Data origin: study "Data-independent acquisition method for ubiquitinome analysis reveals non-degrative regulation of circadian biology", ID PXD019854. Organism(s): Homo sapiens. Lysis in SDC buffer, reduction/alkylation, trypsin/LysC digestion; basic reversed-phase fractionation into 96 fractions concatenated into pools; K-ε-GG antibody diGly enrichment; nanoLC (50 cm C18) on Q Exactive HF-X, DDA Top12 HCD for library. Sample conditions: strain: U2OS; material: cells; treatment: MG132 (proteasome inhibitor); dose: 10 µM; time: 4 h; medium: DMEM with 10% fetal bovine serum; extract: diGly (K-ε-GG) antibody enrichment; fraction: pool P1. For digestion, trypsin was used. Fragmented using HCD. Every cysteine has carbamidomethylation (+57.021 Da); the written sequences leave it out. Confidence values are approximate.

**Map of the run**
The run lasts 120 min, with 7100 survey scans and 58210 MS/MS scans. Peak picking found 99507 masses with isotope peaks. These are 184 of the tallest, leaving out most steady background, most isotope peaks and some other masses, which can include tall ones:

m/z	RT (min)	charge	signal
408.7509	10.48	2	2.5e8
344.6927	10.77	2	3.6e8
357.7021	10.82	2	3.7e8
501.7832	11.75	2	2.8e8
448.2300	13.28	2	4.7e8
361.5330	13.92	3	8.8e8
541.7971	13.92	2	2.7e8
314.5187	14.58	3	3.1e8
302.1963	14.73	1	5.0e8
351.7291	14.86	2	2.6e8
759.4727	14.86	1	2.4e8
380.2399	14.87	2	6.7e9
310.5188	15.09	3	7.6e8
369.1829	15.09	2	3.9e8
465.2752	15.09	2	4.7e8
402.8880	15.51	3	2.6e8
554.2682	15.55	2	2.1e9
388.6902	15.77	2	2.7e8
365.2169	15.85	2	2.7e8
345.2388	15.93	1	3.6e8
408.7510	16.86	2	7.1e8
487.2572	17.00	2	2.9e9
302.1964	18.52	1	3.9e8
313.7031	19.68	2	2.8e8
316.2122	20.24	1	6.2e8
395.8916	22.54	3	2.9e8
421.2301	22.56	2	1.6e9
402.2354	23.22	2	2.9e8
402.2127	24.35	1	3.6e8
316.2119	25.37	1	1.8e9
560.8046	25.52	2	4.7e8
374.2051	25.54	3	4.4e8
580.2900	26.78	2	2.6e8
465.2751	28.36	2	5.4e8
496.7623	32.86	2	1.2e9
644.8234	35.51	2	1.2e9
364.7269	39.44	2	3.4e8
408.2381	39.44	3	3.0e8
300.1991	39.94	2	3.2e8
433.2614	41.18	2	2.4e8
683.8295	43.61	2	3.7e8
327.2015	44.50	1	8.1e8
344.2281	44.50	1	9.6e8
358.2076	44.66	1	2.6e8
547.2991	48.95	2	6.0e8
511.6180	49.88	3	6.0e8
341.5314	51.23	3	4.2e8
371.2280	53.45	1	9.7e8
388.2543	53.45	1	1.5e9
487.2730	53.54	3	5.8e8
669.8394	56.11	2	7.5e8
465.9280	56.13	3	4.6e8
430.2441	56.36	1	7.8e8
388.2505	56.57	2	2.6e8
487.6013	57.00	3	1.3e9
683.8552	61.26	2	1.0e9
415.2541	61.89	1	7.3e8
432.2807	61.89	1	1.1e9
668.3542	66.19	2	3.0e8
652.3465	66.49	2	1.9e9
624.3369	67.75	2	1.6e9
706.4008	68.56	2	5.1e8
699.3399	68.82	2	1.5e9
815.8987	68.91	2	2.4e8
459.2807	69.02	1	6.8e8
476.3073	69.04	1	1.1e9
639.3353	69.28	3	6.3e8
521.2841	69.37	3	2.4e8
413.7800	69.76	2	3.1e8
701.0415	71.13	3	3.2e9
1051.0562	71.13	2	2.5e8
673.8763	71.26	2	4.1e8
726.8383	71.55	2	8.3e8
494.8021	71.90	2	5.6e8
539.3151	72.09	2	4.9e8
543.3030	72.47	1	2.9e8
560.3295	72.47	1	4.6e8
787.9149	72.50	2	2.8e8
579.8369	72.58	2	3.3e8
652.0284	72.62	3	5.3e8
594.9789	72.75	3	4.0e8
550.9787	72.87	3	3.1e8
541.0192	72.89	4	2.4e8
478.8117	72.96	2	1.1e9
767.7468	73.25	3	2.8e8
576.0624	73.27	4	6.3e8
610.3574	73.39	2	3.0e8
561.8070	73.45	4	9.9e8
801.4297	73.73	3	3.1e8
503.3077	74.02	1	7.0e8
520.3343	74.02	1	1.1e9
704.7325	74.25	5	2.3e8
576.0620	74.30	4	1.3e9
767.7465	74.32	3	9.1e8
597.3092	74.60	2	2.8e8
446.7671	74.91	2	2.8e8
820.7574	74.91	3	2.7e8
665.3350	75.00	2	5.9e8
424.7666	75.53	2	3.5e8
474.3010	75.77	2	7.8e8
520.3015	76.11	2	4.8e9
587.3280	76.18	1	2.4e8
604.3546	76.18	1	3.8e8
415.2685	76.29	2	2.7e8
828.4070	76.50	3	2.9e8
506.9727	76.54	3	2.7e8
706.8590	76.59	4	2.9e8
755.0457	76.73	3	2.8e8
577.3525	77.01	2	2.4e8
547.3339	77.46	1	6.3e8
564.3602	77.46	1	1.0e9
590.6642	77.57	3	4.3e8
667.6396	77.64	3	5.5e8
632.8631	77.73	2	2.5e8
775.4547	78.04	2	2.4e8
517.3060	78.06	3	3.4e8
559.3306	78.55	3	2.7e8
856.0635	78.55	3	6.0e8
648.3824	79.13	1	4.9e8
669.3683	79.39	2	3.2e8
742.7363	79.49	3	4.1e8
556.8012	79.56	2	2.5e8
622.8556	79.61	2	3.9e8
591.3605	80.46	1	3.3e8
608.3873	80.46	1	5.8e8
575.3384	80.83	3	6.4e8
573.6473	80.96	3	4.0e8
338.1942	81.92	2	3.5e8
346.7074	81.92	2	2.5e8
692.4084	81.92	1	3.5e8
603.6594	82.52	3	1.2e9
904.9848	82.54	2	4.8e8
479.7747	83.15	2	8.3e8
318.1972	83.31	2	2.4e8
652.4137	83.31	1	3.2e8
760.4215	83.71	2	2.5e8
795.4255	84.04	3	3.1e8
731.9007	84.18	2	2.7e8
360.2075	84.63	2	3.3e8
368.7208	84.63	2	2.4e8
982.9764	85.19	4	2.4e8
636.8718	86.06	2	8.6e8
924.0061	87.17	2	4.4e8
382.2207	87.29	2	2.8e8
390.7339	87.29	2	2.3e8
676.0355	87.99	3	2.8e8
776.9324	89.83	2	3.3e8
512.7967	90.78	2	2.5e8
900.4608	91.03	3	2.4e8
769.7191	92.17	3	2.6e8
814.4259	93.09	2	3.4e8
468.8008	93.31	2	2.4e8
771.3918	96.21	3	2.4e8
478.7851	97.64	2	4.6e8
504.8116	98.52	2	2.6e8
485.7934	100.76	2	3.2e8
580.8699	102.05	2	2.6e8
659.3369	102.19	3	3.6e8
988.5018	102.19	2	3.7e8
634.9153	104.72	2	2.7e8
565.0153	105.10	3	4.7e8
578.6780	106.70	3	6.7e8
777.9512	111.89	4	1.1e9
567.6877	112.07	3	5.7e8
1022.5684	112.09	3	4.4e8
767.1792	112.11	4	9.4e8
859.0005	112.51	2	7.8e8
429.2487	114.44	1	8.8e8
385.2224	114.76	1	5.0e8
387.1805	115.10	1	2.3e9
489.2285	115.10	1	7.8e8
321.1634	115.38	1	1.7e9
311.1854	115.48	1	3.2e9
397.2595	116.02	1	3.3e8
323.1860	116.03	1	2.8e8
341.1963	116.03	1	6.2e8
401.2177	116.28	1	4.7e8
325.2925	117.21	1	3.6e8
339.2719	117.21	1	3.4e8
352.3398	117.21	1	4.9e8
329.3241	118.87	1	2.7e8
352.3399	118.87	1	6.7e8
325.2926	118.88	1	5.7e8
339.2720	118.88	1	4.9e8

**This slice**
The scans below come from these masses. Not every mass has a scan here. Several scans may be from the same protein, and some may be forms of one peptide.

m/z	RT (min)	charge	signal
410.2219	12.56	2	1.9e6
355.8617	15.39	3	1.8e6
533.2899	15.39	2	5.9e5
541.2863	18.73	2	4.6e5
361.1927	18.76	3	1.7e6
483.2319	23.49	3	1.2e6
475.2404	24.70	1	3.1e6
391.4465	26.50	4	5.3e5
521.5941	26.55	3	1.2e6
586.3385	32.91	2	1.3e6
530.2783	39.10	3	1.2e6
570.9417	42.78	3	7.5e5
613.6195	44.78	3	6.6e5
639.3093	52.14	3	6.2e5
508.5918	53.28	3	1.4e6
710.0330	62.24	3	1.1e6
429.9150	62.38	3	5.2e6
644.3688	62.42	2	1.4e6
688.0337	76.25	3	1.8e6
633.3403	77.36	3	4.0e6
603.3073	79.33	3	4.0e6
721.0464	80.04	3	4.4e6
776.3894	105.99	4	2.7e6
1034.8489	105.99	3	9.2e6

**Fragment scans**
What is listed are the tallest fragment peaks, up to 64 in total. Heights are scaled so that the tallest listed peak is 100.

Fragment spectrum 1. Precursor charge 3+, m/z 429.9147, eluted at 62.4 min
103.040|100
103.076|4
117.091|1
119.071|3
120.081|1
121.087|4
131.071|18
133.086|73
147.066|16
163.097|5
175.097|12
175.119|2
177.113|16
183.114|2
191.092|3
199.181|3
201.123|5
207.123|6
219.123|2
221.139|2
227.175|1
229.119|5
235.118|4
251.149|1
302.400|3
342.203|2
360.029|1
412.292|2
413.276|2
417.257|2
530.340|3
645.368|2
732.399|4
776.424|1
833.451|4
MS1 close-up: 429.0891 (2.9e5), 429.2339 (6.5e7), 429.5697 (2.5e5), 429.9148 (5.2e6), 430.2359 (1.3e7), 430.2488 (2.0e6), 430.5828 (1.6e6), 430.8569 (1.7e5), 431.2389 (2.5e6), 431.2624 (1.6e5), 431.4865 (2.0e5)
Labelled peaks: 175.119 (y1 +R), 417.257 (y2 +K[+114.0429]), 530.340 (y3 +L), 645.368 (y4 +D), 732.399 (y5 +S), 833.451 (y6 +T), 229.119 (b2 +LD), 342.203 (b3 +L), 201.123 (a2)
Ranked matches:
#1 LDLITSDLK[+114.0429]R (prob. 90%)

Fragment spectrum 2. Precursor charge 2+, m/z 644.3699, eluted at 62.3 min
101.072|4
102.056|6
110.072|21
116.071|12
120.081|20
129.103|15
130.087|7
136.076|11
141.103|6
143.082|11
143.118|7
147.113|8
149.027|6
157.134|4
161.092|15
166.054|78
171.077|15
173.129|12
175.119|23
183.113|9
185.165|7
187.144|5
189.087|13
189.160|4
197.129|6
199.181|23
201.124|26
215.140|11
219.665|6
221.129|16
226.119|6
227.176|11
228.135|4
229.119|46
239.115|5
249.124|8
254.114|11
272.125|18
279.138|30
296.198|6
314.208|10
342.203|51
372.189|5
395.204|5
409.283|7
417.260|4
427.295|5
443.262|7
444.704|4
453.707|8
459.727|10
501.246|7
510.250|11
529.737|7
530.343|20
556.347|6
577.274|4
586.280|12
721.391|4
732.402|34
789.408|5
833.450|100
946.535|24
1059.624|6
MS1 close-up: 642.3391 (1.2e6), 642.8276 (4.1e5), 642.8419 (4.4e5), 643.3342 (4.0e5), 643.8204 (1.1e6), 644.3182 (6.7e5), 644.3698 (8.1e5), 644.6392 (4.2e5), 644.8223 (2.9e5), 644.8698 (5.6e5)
Same neutral mass as scan 1, at another charge and at about the same time. Recurring here: that scan's b2, b3, y1, y2, y3, y5 and y6.
Labelled peaks: 175.119 (y1 +R), 417.260 (y2 +K[+114.0429]), 530.343 (y3 +L), 732.402 (y5 +SD), 833.450 (y6 +T), 946.535 (y7 +I), 1059.624 (y8 +L), 229.119 (b2 +LD), 342.203 (b3 +L), 201.124 (a2), 314.208 (a3)
Ranked matches:
#1 LDLITSDLK[+114.0429]R (prob. 99%)

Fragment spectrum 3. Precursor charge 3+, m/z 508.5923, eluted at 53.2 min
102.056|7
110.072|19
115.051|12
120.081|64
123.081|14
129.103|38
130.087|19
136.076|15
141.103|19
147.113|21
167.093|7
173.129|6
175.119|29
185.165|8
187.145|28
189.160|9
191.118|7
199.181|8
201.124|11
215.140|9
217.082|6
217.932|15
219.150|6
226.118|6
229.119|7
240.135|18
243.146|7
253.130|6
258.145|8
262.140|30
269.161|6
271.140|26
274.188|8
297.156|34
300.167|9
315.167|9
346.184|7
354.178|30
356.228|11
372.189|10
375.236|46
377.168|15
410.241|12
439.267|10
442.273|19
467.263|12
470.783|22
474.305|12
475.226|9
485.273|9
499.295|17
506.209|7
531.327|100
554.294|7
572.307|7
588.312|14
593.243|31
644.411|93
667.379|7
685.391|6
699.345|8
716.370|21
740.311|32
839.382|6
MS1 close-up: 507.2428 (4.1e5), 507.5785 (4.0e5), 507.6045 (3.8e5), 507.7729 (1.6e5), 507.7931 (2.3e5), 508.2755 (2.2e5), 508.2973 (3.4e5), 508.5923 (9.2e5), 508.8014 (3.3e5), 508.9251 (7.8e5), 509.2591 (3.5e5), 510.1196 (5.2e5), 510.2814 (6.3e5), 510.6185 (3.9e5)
Labelled peaks: 147.113 (y1 +K), 262.140 (y2 +D), 377.168 (y3 +D), 506.209 (y4 +E), 593.243 (y5 +S), 740.311 (y6 +F), 839.382 (y7 +V), 229.119 (b2 +ID), 572.307 (b4 +K[+114.0429]T), 685.391 (b5 +I), 129.103 (y1-18), 130.087 (y1-17), 554.294 (b4-18), 667.379 (b5-18), 201.124 (a2), 102.056 (imm E), 120.081 (imm F)
Ranked matches:
#1 IDK[+114.0429]TIVFSEDDK (prob. 99%)

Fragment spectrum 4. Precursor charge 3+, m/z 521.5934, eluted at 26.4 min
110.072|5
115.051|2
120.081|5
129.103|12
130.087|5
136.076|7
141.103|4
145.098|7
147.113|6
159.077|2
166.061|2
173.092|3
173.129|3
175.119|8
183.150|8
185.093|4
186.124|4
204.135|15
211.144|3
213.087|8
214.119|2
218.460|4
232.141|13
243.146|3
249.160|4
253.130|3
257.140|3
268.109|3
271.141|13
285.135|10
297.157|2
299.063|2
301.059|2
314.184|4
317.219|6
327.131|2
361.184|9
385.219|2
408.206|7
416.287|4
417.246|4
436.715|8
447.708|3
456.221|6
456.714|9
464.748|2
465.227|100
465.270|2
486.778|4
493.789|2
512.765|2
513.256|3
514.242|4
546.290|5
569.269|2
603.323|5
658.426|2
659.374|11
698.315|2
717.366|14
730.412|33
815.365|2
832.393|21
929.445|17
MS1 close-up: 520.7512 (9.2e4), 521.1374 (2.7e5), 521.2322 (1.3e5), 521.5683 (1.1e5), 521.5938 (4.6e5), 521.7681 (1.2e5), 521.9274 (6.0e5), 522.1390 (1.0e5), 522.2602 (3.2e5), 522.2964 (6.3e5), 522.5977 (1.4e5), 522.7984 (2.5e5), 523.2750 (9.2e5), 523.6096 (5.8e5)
Labelled peaks: 147.113 (y1 +K), 204.135 (y2 +G), 317.219 (y3 +I), 416.287 (y4 +V), 658.426 (y5 +K[+114.0429]), 285.135 (b2 +FH), 514.242 (b5 +SAA), 129.103 (y1-18), 130.087 (y1-17), 186.124 (y2-18), 257.140 (a2), 110.072 (imm H), 120.081 (imm F)
Ranked matches:
#1 FHSAAM[+15.9949]DEK[+114.0429]VIGK (prob. 90%)

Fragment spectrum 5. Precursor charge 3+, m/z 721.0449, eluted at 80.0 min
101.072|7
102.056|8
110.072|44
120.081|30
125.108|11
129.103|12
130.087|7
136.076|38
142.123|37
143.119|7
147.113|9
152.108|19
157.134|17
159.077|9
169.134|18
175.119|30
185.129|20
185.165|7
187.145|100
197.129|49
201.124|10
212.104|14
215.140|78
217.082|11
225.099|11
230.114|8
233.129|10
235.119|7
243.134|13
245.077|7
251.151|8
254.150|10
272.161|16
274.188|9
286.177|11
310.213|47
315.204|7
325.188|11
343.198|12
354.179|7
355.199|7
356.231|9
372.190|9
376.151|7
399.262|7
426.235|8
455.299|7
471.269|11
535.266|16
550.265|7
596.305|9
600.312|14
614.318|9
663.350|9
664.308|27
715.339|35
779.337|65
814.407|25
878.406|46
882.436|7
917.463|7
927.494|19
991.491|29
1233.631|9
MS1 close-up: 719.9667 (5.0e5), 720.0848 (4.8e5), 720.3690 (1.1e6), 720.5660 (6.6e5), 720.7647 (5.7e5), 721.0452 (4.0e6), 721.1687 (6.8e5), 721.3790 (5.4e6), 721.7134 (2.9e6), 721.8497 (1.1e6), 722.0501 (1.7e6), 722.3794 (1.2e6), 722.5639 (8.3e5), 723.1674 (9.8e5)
Labelled peaks: 175.119 (y1 +R), 274.188 (y2 +V), 535.266 (y4 +NM[+15.9949]), 664.308 (y5 +E), 779.337 (y6 +D), 878.406 (y7 +V), 991.491 (y8 +L), 1233.631 (y9 +K[+114.0429]), 917.463 (y15^2+), 215.140 (b2 +LT), 399.262 (b4 +LA), 471.269 (y4-64), 600.312 (y5-64), 715.339 (y6-64), 814.407 (y7-64), 927.494 (y8-64), 197.129 (b2-18), 310.213 (b3-18), 187.145 (a2), 157.134 (int(LA-28)), 159.077 (int(AS)), 185.129 (int(LA)), 212.104 (int(ASA-18)), 217.082 (int(DE-28)), 230.114 (int(ASA)), 243.134 (int(LE)), 245.077 (int(DE)), 254.150 (int(LAS-18)), 272.161 (int(LAS)), 286.177 (int(TLA)), 343.198 (int(LASA)), 354.179 (int(EK[+114.0429]-18)), 356.231 (int(K[+114.0429]L)), 372.190 (int(EK[+114.0429])), 455.299 (int(K[+114.0429]LV)), 614.318 (int(LEEK[+114.0429])), 102.056 (imm E)
Ranked matches:
#1 LTLASALEEK[+114.0429]LVDENM[+15.9949]VR (prob. 99%)

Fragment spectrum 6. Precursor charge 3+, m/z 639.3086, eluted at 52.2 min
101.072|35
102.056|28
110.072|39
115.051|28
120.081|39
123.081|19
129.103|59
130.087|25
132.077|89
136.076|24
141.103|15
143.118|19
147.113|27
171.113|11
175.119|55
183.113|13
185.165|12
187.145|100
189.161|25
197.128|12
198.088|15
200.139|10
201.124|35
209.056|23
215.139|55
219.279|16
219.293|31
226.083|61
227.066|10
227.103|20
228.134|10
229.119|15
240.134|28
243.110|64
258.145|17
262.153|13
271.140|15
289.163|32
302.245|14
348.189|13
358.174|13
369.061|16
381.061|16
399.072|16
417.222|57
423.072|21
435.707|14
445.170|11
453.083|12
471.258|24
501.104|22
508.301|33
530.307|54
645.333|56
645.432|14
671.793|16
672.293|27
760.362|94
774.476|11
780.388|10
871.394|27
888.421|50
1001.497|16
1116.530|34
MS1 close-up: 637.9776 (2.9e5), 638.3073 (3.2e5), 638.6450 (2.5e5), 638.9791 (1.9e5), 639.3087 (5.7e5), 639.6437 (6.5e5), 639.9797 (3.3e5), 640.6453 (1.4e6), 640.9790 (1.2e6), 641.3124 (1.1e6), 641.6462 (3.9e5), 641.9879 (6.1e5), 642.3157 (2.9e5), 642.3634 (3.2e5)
Labelled peaks: 175.119 (y1 +R), 289.163 (y2 +N), 417.222 (y3 +Q), 530.307 (y4 +I), 645.333 (y5 +D), 760.362 (y6 +D), 888.421 (y7 +Q), 1001.497 (y8 +L), 1116.530 (y9 +D), 243.110 (b2 +NQ), 445.170 (b4 +SD), 435.707 (y7-18^2+), 226.083 (b2-17), 471.258 (int(DLK[+114.0429])), 101.072 (imm Q)
Ranked matches:
#1 NQSDLK[+114.0429]DLQDDIQNR (prob. 99%)

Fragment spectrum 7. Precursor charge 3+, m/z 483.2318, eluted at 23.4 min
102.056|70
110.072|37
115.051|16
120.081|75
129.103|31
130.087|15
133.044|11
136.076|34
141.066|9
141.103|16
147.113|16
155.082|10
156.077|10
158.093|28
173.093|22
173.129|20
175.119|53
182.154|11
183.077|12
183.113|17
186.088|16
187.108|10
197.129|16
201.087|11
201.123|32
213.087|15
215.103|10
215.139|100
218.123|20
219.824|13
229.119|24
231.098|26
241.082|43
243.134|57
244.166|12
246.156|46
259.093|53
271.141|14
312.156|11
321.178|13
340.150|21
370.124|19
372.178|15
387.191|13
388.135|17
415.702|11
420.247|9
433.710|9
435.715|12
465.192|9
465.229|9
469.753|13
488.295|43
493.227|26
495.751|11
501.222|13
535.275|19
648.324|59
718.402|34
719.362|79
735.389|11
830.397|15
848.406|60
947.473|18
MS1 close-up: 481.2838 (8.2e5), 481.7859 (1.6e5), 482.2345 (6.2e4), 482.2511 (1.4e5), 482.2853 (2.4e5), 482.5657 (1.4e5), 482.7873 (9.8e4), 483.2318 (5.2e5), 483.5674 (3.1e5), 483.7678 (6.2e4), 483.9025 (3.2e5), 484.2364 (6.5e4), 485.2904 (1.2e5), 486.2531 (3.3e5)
Labelled peaks: 175.119 (y1 +R), 246.156 (y2 +A), 488.295 (y3 +K[+114.0429]), 648.324 (y4 +C), 719.362 (y5 +A), 848.406 (y6 +E), 947.473 (y7 +V), 243.134 (b2 +LE), 372.178 (b3 +E), 501.222 (b4 +E), 158.093 (y1-17), 830.397 (y6-18), 415.702 (y6-18^2+), 215.139 (a2), 370.124 (int(EEE-18)), 388.135 (int(EEE)), 102.056 (imm E), 133.044 (imm C(cam))
Ranked matches:
#1 LEEEVEACK[+114.0429]AR (prob. 99%)

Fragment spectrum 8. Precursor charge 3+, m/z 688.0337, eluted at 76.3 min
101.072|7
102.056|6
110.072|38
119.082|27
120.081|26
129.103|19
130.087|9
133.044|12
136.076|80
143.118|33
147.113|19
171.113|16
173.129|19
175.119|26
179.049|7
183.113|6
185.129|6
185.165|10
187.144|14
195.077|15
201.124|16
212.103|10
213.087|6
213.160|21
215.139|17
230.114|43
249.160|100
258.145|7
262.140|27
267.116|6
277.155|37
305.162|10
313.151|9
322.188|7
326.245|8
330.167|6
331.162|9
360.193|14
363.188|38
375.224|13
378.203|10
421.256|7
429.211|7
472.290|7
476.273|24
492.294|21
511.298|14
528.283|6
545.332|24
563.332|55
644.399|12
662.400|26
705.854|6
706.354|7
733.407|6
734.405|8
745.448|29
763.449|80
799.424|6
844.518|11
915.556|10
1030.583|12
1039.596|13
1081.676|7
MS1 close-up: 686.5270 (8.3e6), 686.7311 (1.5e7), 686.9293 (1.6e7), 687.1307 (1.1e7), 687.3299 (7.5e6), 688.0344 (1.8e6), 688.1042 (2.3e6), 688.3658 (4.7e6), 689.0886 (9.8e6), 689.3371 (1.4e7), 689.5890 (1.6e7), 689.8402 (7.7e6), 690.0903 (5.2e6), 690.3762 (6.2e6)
Labelled peaks: 147.113 (y1 +K), 262.140 (y2 +D), 375.224 (y3 +L), 545.332 (y5 +GL), 644.399 (y6 +V), 745.448 (y7 +T), 844.518 (y8 +V), 915.556 (y9 +A), 1030.583 (y10 +D), 230.114 (b2 +TQ), 331.162 (b3 +T), 129.103 (y1-18), 130.087 (y1-17), 212.103 (b2-18), 213.087 (b2-17), 313.151 (b3-18), 258.145 (int(TVG)), 429.211 (int(K[+114.0429]DA)), 528.283 (int(VK[+114.0429]DA)), 101.072 (imm Q), 133.044 (imm C(cam))
Ranked matches:
#1 TQTLCSVK[+114.0429]DAVTVGLLDK (prob. 99%)

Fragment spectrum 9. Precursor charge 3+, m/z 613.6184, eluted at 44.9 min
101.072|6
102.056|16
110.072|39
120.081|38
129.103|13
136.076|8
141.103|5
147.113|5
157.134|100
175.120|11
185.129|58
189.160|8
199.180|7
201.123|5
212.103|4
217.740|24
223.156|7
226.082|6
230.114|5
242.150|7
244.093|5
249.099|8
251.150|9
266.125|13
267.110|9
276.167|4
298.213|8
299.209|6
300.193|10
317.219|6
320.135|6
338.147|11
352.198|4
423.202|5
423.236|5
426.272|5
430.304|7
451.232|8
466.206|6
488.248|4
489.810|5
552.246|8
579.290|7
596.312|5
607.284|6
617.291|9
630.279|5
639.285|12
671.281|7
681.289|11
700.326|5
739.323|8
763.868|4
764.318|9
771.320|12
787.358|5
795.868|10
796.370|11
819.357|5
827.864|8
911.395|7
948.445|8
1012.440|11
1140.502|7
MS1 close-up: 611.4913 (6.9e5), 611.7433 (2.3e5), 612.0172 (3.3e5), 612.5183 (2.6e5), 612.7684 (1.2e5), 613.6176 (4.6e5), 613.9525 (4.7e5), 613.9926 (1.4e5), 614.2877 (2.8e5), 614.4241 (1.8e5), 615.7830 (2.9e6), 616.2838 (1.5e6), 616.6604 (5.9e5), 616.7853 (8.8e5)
Labelled peaks: 175.120 (y1 +R), 276.167 (y2 +T), 423.202 (y3 +M[+15.9949]), 212.103 (y3^2+), 552.246 (y4 +E), 681.289 (y5 +E), 671.281 (y10^2+), 771.320 (y12^2+ +AE), 827.864 (y13^2+ +I), 185.129 (b2 +AL), 298.213 (b3 +I), 488.248 (y4-64), 617.291 (y5-64), 911.395 (y7-64), 1012.440 (y8-64), 1140.502 (y9-64), 639.285 (y10-64^2+), 739.323 (y12-64^2+), 795.868 (y13-64^2+), 819.357 (y13-17^2+), 157.134 (a2), 230.114 (int(QT)), 249.099 (int(EH-18)), 266.125 (int(HQ)), 267.110 (int(EH)), 320.135 (int(AEH-18)), 338.147 (int(AEH)), 451.232 (int(IAEH)), 466.206 (int(AEHQ)), 101.072 (imm Q), 102.056 (imm E), 110.072 (imm H), 120.081 (imm F), 796.370 (y13-64^2+ isotope)
Ranked matches:
#1 ALIAEHQTFM[+15.9949]EEM[+15.9949]TR (prob. 99%)

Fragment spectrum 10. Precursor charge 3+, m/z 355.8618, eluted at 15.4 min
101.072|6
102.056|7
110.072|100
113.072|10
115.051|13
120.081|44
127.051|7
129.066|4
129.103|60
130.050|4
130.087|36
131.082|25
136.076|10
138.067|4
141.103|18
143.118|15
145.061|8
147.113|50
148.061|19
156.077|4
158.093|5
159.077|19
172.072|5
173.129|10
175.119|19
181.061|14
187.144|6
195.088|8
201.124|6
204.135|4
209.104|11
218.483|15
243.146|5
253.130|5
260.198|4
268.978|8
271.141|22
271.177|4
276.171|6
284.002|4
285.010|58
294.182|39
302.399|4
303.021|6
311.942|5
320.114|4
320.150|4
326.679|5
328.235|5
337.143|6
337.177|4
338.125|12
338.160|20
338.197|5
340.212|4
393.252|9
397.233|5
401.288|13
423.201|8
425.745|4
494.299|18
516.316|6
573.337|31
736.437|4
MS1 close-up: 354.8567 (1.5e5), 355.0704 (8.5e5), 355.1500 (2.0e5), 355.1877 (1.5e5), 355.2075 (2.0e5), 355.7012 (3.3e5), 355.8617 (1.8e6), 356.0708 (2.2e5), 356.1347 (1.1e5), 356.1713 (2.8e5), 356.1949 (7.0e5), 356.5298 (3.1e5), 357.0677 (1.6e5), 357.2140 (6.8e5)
Labelled peaks: 147.113 (y1 +K), 294.182 (y2 +F), 393.252 (y3 +V), 494.299 (y4 +T), 736.437 (y5 +K[+114.0429]), 425.745 (y6^2+ +N), 159.077 (b2 +AS), 129.103 (y1-18), 130.087 (y1-17), 276.171 (y2-18), 131.082 (a2), 120.081 (imm F)
Ranked matches:
#1 ASGNK[+114.0429]TVFK (prob. 99%)

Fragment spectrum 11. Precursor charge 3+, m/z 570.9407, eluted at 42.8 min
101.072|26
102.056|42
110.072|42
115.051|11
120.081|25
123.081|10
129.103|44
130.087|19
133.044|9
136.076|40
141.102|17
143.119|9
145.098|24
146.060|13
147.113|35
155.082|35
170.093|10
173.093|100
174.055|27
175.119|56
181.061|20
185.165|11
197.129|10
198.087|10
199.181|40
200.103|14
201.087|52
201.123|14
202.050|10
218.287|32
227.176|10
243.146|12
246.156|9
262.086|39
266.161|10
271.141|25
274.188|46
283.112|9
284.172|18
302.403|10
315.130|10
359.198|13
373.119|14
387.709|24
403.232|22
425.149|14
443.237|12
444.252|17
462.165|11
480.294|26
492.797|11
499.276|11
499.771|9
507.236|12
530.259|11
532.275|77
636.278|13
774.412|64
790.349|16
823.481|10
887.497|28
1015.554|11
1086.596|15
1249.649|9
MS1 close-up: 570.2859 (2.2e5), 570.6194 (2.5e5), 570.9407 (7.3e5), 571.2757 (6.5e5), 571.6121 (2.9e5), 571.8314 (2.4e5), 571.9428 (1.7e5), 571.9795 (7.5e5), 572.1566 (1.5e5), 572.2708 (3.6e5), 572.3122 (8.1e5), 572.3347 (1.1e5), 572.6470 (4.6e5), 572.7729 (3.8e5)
Labelled peaks: 175.119 (y1 +R), 274.188 (y2 +V), 403.232 (y3 +E), 532.275 (y4 +E), 774.412 (y5 +K[+114.0429]), 387.709 (y5^2+), 887.497 (y6 +I), 444.252 (y6^2+), 1015.554 (y7 +Q), 1086.596 (y8 +A), 1249.649 (y9 +Y), 201.087 (b2 +AE), 315.130 (b3 +N), 462.165 (b4 +M[+15.9949]), 499.276 (y7-18^2+), 499.771 (y7-17^2+), 173.093 (a2), 200.103 (int(AQ)), 262.086 (int(NM[+15.9949])), 425.149 (int(NM[+15.9949]Y)), 101.072 (imm Q), 102.056 (imm E), 136.076 (imm Y)
Ranked matches:
#1 AENM[+15.9949]YAQIK[+114.0429]EEVR (prob. 99%)

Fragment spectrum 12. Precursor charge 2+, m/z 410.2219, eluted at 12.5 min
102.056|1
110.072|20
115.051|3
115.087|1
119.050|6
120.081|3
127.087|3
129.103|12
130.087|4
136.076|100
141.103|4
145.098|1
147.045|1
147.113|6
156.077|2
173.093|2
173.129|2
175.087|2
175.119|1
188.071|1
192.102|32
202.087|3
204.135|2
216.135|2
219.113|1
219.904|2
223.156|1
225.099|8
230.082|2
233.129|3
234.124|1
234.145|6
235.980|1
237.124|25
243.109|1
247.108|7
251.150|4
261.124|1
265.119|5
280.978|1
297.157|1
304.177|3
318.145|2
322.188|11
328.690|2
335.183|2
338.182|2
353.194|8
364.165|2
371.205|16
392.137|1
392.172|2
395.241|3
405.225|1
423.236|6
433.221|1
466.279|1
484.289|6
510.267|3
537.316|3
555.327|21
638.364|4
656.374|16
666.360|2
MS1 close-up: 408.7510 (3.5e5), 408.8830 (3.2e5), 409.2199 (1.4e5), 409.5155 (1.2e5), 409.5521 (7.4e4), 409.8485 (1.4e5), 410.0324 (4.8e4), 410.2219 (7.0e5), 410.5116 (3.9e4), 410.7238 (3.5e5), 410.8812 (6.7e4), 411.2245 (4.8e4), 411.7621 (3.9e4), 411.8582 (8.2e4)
Labelled peaks: 147.113 (y1 +K), 234.145 (y2 +S), 371.205 (y3 +H), 484.289 (y4 +L), 555.327 (y5 +A), 656.374 (y6 +T), 328.690 (y6^2+), 265.119 (b2 +YT), 129.103 (y1-18), 130.087 (y1-17), 216.135 (y2-18), 353.194 (y3-18), 466.279 (y4-18), 537.316 (y5-18), 638.364 (y6-18), 247.108 (b2-18), 318.145 (b3-18), 237.124 (a2), 145.098 (int(TA-28)), 173.093 (int(TA)), 223.156 (int(LH-28)), 225.099 (int(HS)), 251.150 (int(LH)), 322.188 (int(ALH)), 338.182 (int(LHS)), 423.236 (int(TALH)), 110.072 (imm H), 136.076 (imm Y)
Ranked matches:
#1 YTALHSK (prob. 99%)

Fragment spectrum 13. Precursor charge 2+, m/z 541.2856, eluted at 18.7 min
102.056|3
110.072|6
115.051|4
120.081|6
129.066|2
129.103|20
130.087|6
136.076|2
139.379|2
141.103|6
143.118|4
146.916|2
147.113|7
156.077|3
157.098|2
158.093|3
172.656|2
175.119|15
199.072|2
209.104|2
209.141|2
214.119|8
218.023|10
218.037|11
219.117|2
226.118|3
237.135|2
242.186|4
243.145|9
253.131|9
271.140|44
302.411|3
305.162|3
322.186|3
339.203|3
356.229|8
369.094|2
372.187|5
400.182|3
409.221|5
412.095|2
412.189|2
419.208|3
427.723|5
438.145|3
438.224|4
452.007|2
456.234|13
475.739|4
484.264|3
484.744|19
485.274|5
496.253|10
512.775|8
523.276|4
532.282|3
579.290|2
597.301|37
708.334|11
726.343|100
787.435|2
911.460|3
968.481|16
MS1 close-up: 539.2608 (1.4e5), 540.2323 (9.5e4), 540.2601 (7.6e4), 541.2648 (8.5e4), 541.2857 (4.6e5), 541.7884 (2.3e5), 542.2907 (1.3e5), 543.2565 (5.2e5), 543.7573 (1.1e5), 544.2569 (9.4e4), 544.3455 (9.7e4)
Labelled peaks: 175.119 (y1 +R), 322.186 (y2 +F), 409.221 (y3 +S), 496.253 (y4 +S), 597.301 (y5 +T), 726.343 (y6 +E), 968.481 (y7 +K[+114.0429]), 484.744 (y7^2+), 356.229 (b2 +LK[+114.0429]), 485.274 (b3 +E), 158.093 (y1-17), 305.162 (y2-17), 579.290 (y5-18), 708.334 (y6-18), 475.739 (y7-18^2+), 339.203 (b2-17), 532.282 (parent-18^2+), 372.187 (int(K[+114.0429]E)), 102.056 (imm E), 120.081 (imm F)
Ranked matches:
#1 LK[+114.0429]ETSSFR (prob. 99%)

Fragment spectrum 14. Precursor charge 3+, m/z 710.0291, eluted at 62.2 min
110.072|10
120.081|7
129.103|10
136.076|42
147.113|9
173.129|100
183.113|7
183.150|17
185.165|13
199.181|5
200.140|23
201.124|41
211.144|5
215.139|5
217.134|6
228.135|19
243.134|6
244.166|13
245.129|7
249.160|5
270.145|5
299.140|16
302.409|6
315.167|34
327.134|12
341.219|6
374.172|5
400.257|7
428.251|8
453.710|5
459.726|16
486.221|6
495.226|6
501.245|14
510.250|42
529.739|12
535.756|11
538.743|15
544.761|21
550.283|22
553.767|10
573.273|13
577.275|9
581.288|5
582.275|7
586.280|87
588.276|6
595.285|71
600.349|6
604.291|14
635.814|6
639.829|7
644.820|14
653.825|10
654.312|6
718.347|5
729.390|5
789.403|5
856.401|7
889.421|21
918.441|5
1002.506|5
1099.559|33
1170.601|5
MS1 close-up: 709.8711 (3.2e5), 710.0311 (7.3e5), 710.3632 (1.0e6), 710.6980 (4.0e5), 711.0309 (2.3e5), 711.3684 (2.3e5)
Labelled peaks: 147.113 (y1 +K), 244.166 (y2 +P), 600.349 (y4 +NK[+114.0429]), 729.390 (y5 +E), 889.421 (y6 +C), 1002.506 (y7 +I), 1099.559 (y8 +P), 550.283 (y8^2+), 1170.601 (y9 +A), 201.124 (b2 +SL), 315.167 (b3 +N), 428.251 (b4 +I), 129.103 (y1-18), 183.113 (b2-18), 173.129 (a2), 400.257 (a4), 341.219 (int(LNI)), 856.401 (int(PICENK[+114.0429]))
Ranked matches:
#1 SLNIIENSSAPICENK[+114.0429]PK (prob. 99%)

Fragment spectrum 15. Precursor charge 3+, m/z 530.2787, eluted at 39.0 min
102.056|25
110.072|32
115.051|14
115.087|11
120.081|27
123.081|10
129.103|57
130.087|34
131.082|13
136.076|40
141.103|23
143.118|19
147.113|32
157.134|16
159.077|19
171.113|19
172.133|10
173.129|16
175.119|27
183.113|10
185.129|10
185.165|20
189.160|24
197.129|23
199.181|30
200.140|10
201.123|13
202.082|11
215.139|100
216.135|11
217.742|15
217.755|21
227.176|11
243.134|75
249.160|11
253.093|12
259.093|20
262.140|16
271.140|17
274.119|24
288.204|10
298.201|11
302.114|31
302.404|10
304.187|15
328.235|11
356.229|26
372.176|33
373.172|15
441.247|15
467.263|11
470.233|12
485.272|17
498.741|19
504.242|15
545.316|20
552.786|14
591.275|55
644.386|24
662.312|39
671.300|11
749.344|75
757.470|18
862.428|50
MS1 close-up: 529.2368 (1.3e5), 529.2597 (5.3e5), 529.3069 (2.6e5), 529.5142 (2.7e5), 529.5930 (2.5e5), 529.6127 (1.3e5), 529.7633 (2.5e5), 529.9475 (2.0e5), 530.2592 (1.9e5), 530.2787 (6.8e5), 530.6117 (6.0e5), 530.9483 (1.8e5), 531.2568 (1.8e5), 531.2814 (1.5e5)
Labelled peaks: 147.113 (y1 +K), 262.140 (y2 +D), 504.242 (y4 +NQ), 591.275 (y5 +S), 662.312 (y6 +A), 749.344 (y7 +S), 862.428 (y8 +L), 552.786 (y9^2+ +K[+114.0429]), 243.134 (b2 +IE), 372.176 (b3 +E), 129.103 (y1-18), 130.087 (y1-17), 373.172 (y3-17), 215.139 (a2), 467.263 (int(ELK[+114.0429]-18)), 485.272 (int(ELK[+114.0429])), 102.056 (imm E)
Ranked matches:
#1 IEELK[+114.0429]LSASNQDK (prob. 99%)

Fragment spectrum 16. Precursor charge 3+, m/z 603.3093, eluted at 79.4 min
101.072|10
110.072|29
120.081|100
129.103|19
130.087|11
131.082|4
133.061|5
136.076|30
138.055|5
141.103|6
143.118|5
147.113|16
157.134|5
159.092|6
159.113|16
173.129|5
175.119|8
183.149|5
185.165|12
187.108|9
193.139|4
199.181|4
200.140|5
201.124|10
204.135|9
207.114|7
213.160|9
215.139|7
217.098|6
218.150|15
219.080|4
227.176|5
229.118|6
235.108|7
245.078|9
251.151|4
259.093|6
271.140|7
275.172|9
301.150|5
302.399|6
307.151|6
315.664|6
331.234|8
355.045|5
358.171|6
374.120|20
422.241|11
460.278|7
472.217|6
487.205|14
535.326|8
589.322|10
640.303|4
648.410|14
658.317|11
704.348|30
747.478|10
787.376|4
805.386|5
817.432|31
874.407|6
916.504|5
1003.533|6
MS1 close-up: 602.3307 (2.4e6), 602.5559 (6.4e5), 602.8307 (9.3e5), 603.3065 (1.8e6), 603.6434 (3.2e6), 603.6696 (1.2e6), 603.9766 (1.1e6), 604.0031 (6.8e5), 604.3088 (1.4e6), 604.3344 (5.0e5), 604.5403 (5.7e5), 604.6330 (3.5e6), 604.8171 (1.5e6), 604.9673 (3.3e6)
Labelled peaks: 147.113 (y1 +K), 218.150 (y2 +A), 331.234 (y3 +I), 460.278 (y4 +E), 589.322 (y5 +E), 704.348 (y6 +D), 817.432 (y7 +L), 916.504 (y8 +V), 1003.533 (y9 +S), 358.171 (b2 +DK[+114.0429]), 472.217 (b3 +N), 658.317 (b5 +SV), 805.386 (b6 +F), 129.103 (y1-18), 130.087 (y1-17), 200.140 (y2-18), 201.124 (y2-17), 640.303 (b5-18), 787.376 (b6-18), 874.407 (b7-18), 159.113 (int(SV-28)), 185.165 (int(VL-28)), 187.108 (int(SV)), 207.114 (int(FS-28)), 213.160 (int(VL)), 217.098 (int(FS-18)), 229.118 (int(LD)), 235.108 (int(FS)), 245.078 (int(DE)), 259.093 (int(EE)), 301.150 (int(NSV)), 374.120 (int(DEE)), 487.205 (int(LDEE)), 120.081 (imm F)
Ranked matches:
#1 DK[+114.0429]NSVFSVLDEEIAK (prob. 99%)

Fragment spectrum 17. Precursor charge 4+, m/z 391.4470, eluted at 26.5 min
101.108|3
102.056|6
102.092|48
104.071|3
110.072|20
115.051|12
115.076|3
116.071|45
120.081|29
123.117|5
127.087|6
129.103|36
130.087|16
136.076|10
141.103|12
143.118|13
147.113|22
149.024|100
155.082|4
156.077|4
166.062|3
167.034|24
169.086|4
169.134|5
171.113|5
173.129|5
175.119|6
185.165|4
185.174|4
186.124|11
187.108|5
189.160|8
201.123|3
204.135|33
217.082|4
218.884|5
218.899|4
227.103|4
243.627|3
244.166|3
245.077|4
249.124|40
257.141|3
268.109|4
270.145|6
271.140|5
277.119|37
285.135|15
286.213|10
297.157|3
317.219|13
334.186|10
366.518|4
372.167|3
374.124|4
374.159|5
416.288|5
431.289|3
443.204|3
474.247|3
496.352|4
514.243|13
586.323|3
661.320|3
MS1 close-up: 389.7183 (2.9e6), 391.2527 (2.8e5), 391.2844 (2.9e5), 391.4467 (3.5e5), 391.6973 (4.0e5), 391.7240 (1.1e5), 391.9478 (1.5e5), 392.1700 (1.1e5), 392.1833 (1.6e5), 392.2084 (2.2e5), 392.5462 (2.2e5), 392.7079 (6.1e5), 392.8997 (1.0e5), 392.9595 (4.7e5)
Same neutral mass as scan 4, in a different charge state and at about the same time. The peaks in common include scan 4's b2, b5, y1, y2, y3 and y4.
Labelled peaks: 147.113 (y1 +K), 204.135 (y2 +G), 317.219 (y3 +I), 416.288 (y4 +V), 285.135 (b2 +FH), 372.167 (b3 +S), 443.204 (b4 +A), 514.243 (b5 +A), 129.103 (y1-18), 130.087 (y1-17), 186.124 (y2-18), 187.108 (y2-17), 257.141 (a2), 101.108 (imm K), 102.056 (imm E), 110.072 (imm H), 120.081 (imm F)
Ranked matches:
#1 FHSAAM[+15.9949]DEK[+114.0429]VIGK (prob. 99%)

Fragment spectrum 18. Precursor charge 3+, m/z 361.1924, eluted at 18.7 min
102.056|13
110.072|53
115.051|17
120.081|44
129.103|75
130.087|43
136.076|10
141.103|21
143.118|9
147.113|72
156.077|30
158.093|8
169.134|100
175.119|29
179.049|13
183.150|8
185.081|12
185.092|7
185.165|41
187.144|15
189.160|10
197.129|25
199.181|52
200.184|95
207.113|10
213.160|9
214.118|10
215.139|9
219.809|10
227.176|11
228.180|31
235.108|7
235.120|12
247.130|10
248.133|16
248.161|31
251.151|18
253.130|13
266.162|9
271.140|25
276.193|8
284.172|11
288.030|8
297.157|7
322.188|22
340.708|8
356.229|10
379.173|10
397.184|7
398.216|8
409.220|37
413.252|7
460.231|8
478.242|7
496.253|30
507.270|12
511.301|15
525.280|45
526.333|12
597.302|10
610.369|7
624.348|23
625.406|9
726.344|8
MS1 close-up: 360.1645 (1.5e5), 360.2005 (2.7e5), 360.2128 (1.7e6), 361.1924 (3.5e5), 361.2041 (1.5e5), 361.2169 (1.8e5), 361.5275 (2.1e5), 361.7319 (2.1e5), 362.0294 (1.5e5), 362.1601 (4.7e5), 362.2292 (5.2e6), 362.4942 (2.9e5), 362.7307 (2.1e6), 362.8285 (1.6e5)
Same neutral mass as scan 13, in a different charge state and at about the same time. Recurring here: scan 13's b2, y1, y2, y3, y4, y5 and y6.
Labelled peaks: 175.119 (y1 +R), 322.188 (y2 +F), 409.220 (y3 +S), 496.253 (y4 +S), 597.302 (y5 +T), 726.344 (y6 +E), 356.229 (b2 +LK[+114.0429]), 158.093 (y1-17), 478.242 (y4-18), 102.056 (imm E), 120.081 (imm F)
Ranked matches:
#1 LK[+114.0429]ETSSFR (prob. 90%)

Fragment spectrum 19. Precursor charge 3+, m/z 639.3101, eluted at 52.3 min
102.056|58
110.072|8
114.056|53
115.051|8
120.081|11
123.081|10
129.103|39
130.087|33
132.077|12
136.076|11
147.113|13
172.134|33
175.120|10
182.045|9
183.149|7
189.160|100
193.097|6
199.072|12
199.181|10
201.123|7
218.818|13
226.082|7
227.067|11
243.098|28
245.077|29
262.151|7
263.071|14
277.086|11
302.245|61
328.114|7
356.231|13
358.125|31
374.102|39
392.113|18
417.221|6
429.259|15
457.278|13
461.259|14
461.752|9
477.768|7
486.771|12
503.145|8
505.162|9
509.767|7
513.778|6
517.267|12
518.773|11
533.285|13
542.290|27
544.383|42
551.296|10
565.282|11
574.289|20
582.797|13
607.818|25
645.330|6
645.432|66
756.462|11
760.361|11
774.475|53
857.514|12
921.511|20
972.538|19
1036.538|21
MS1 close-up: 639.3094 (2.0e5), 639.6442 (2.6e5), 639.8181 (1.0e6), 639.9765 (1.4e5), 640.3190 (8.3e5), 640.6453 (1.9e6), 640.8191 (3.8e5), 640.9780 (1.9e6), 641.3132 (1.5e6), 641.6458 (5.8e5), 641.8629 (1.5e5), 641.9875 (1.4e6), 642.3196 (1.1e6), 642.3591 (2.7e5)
The same precursor as scan 6 and at about the same time. Shared peaks include that scan's y1, y3, y5 and y6.
Labelled peaks: 175.120 (y1 +R), 417.221 (y3 +QN), 645.330 (y5 +DI), 760.361 (y6 +D), 226.082 (b2-17)
Ranked matches:
#1 NQSDLK[+114.0429]DLQDDIQNR (prob. 90%)

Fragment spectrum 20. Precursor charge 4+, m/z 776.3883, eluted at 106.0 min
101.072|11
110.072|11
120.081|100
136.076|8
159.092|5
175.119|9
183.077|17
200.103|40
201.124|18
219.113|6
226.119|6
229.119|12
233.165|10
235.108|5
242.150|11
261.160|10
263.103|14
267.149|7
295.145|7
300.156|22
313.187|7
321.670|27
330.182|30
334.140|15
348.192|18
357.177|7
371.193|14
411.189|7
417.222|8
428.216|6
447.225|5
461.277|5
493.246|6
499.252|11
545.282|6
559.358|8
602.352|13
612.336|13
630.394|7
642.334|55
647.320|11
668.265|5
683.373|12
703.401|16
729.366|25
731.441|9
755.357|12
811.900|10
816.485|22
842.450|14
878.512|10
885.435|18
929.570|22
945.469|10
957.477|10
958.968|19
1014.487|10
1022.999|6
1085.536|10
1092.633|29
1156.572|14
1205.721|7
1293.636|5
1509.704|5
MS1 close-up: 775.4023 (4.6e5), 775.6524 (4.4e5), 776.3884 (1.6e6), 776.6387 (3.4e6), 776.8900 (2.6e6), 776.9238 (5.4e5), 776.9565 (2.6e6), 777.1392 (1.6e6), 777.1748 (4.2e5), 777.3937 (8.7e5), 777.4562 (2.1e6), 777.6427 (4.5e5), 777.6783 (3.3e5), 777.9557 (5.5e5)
Labelled peaks: 175.119 (y1 +R), 417.222 (y3 +QN), 545.282 (y4 +Q), 642.334 (y5 +P), 321.670 (y5^2+), 729.366 (y6 +S), 842.450 (y7 +L), 957.477 (y8 +D), 1085.536 (y9 +Q), 1156.572 (y10 +A), 1293.636 (y11 +H), 647.320 (y11^2+), 1509.704 (y13 +SE), 755.357 (y13^2+), 811.900 (y14^2+ +I), 885.435 (y15^2+ +F), 958.968 (y16^2+ +F), 1022.999 (y17^2+ +Q), 200.103 (b2 +AQ), 313.187 (b3 +L), 428.216 (b4 +D), 499.252 (b5 +A), 612.336 (b6 +L), 683.373 (b7 +A), 945.469 (b9 +FD), 1014.487 (y17-17^2+), 183.077 (b2-17), 411.189 (b4-17), 201.124 (int(IS)), 219.113 (int(AF)), 226.119 (int(PQ)), 229.119 (int(LD)), 233.165 (int(FI-28)), 235.108 (int(FD-28)), 242.150 (int(QL)), 261.160 (int(FI)), 263.103 (int(FD)), 267.149 (int(FF-28)), 295.145 (int(FF)), 300.156 (int(LDA)), 330.182 (int(FIS-18)), 334.140 (int(AFD)), 348.192 (int(FIS)), 357.177 (int(QLD)), 371.193 (int(DALA)), 447.225 (int(LAFD)), 101.072 (imm Q), 110.072 (imm H), 120.081 (imm F)
Ranked matches:
#1 AQLDALAFDIQFFISEHAQDLSPQQNR (prob. 99%)
Likely interfering peptide: SGSEGPVLLLLHGGGHSALSWAVFTAAIISR (4+, m/z 776.67): 559.358 (y5), 630.394 (y6), 731.441 (y7), 878.512 (y8)

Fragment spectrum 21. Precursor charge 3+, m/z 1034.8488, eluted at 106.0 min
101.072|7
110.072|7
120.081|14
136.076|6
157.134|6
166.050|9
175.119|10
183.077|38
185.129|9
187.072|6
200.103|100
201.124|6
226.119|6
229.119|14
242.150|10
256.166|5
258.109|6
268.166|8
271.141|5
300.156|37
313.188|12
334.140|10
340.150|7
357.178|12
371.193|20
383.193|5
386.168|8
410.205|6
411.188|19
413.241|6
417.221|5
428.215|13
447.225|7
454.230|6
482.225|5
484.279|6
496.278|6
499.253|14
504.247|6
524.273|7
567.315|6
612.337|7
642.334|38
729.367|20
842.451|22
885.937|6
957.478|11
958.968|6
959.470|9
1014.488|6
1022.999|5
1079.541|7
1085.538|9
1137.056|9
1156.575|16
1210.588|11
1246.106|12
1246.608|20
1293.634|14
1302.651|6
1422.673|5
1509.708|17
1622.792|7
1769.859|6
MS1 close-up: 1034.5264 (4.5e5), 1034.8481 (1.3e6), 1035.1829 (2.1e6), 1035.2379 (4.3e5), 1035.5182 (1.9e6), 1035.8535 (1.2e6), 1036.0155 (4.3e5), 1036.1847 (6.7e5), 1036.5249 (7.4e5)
The same neutral mass as scan 20, in a different charge state and at about the same time. The peaks in common include scan 20's y7, y8, y9, y10, y11, y13, y16^2+ and y17^2+.
Labelled peaks: 175.119 (y1 +R), 417.221 (y3 +QN), 642.334 (y5 +PQ), 729.367 (y6 +S), 842.451 (y7 +L), 957.478 (y8 +D), 1085.538 (y9 +Q), 1156.575 (y10 +A), 1293.634 (y11 +H), 1422.673 (y12 +E), 1509.708 (y13 +S), 1622.792 (y14 +I), 1769.859 (y15 +F), 958.968 (y16^2+ +F), 1022.999 (y17^2+ +Q), 1079.541 (y18^2+ +I), 1137.056 (y19^2+ +D), 1210.588 (y20^2+ +F), 1246.106 (y21^2+ +A), 1302.651 (y22^2+ +L), 200.103 (b2 +AQ), 313.188 (b3 +L), 428.215 (b4 +D), 499.253 (b5 +A), 612.337 (b6 +L), 1014.488 (y17-17^2+), 183.077 (b2-17), 410.205 (b4-18), 411.188 (b4-17), 482.225 (b5-17), 157.134 (int(AL-28)), 185.129 (int(AL)), 187.072 (int(DA)), 201.124 (int(IS)), 226.119 (int(PQ)), 229.119 (int(LD)), 242.150 (int(QL)), 256.166 (int(ALA)), 300.156 (int(LDA)), 334.140 (int(AFD)), 357.178 (int(QLD)), 371.193 (int(DALA)), 413.241 (int(LDAL)), 447.225 (int(LAFD)), 504.247 (int(FDIQ)), 101.072 (imm Q), 110.072 (imm H), 120.081 (imm F), 959.470 (y16^2+ isotope), 1246.608 (y21^2+ isotope)
Ranked matches:
#1 AQLDALAFDIQFFISEHAQDLSPQQNR (prob. 99%)

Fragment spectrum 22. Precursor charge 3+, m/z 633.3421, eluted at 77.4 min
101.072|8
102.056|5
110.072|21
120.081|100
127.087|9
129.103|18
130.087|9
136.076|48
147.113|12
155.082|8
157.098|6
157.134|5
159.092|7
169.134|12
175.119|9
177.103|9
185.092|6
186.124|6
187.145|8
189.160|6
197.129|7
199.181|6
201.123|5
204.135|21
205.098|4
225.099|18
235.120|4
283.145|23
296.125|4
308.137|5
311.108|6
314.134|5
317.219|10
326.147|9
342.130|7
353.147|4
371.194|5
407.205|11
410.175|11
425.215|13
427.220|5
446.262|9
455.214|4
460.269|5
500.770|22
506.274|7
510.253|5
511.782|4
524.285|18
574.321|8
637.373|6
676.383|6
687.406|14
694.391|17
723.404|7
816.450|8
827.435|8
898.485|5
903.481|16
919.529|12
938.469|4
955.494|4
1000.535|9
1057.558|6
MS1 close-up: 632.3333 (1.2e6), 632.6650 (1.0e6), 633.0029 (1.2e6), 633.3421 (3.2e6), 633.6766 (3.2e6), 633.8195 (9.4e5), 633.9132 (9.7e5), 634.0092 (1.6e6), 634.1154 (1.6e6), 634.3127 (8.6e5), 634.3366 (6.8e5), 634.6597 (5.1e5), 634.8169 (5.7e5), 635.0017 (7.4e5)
Labelled peaks: 147.113 (y1 +K), 204.135 (y2 +G), 317.219 (y3 +L), 446.262 (y4 +E), 574.321 (y5 +Q), 687.406 (y6 +L), 816.450 (y7 +E), 903.481 (y8 +S), 1000.535 (y9 +P), 500.770 (y9^2+), 1057.558 (y10 +G), 225.099 (b2 +SH), 326.147 (b3 +T), 425.215 (b4 +V), 524.285 (b5 +V), 637.373 (b6 +I), 694.391 (b7 +G), 898.485 (b9 +FG), 129.103 (y1-18), 130.087 (y1-17), 186.124 (y2-18), 308.137 (b3-18), 407.205 (b4-18), 506.274 (b5-18), 676.383 (b7-18), 127.087 (int(GP-28)), 155.082 (int(GP)), 157.098 (int(PS-28)), 177.103 (int(GF-28)), 185.092 (int(PS)), 201.123 (int(TV)), 205.098 (int(GF)), 296.125 (int(PSE-18)), 314.134 (int(PSE)), 371.194 (int(ELQ)), 427.220 (int(PSEL)), 101.072 (imm Q), 102.056 (imm E), 110.072 (imm H), 120.081 (imm F)
Ranked matches:
#1 SHTVVIGFGPSELQELGK (prob. 99%)

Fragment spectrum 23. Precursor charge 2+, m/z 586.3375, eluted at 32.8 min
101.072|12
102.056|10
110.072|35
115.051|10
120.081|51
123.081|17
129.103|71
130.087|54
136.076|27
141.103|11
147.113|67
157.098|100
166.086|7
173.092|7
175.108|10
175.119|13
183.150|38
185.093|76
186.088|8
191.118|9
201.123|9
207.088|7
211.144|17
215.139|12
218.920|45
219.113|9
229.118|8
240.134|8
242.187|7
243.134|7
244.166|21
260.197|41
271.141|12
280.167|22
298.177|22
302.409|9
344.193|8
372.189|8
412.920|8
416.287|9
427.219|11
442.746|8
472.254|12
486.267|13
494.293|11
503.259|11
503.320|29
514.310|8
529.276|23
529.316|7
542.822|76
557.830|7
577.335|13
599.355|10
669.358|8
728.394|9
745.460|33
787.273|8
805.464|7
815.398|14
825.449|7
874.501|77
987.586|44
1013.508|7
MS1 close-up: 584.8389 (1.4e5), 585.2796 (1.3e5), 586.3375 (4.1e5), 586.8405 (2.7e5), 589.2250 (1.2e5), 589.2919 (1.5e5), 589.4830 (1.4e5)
Labelled peaks: 147.113 (y1 +K), 260.197 (y2 +L), 416.287 (y4 +GV), 503.320 (y5 +S), 745.460 (y6 +K[+114.0429]), 874.501 (y7 +E), 987.586 (y8 +I), 494.293 (y8^2+), 542.822 (y9^2+ +P), 185.093 (b2 +SP), 298.177 (b3 +I), 427.219 (b4 +E), 669.358 (b5 +K[+114.0429]), 129.103 (y1-18), 130.087 (y1-17), 242.187 (y2-18), 280.167 (b3-18), 157.098 (a2), 577.335 (parent-18^2+), 183.150 (int(PI-28)), 211.144 (int(PI)), 215.139 (int(IE-28)), 243.134 (int(IE)), 344.193 (int(EK[+114.0429]-28)), 372.189 (int(EK[+114.0429])), 486.267 (int(K[+114.0429]SGV)), 102.056 (imm E)
Ranked matches:
#1 SPIEK[+114.0429]SGVLK (prob. 99%)

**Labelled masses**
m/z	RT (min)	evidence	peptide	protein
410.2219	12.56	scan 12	YTALHSK	MACF1
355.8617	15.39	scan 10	ASGNK[+114.0429]TVFK	KNL1
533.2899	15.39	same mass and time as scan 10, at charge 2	ASGNK[+114.0429]TVFK	KNL1
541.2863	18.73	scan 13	LK[+114.0429]ETSSFR	MACF1
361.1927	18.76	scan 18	LK[+114.0429]ETSSFR	MACF1
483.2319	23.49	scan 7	LEEEVEACK[+114.0429]AR	MACF1
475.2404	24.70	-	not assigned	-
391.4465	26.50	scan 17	FHSAAM[+15.9949]DEK[+114.0429]VIGK	KNL1
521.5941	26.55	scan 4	FHSAAM[+15.9949]DEK[+114.0429]VIGK	KNL1
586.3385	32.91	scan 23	SPIEK[+114.0429]SGVLK	KNL1
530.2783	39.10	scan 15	IEELK[+114.0429]LSASNQDK	KNL1
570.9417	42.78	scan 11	AENM[+15.9949]YAQIK[+114.0429]EEVR	MACF1
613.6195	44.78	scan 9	ALIAEHQTFM[+15.9949]EEM[+15.9949]TR	MACF1 (or a close relative)
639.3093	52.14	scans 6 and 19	NQSDLK[+114.0429]DLQDDIQNR	MACF1
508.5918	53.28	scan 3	IDK[+114.0429]TIVFSEDDK	KNL1
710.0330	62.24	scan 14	SLNIIENSSAPICENK[+114.0429]PK	KNL1
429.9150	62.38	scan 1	LDLITSDLK[+114.0429]R	MACF1
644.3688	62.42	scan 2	LDLITSDLK[+114.0429]R	MACF1
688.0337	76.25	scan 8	TQTLCSVK[+114.0429]DAVTVGLLDK	MACF1
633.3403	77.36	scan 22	SHTVVIGFGPSELQELGK	KNL1
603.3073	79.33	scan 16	DK[+114.0429]NSVFSVLDEEIAK	MACF1
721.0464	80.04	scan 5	LTLASALEEK[+114.0429]LVDENM[+15.9949]VR	MACF1
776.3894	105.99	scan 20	AQLDALAFDIQFFISEHAQDLSPQQNR	MACF1
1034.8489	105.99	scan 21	AQLDALAFDIQFFISEHAQDLSPQQNR	MACF1

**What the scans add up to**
- Scans 1, 2, 5, 6, 7, 8, 9, 11, 12, 13, 16, 18, 19, 20 and 21: 11 peptides of Microtubule-actin cross-linking factor 1, isoforms 1/2/3/4/5 (MACF1, Q9UPN3). These scans cover residues 668-675, 1018-1028, 1209-1223, 2383-2400, 2568-2577, 2707-2724, 3543-3569, 3655-3669, 3980-3986, 5865-5877 and 6918-6932 of its 7388 residues. 1 of the peptides could also come from a close relative.
- Scans 3, 4, 10, 14, 15, 17, 22 and 23: 7 peptides of Outer kinetochore KNL1 complex subunit KNL1 (KNL1, Q8NG31). These scans cover residues 383-391, 793-810, 837-846, 884-895, 1273-1285, 1500-1517 and 1957-1969 of its 2342 residues.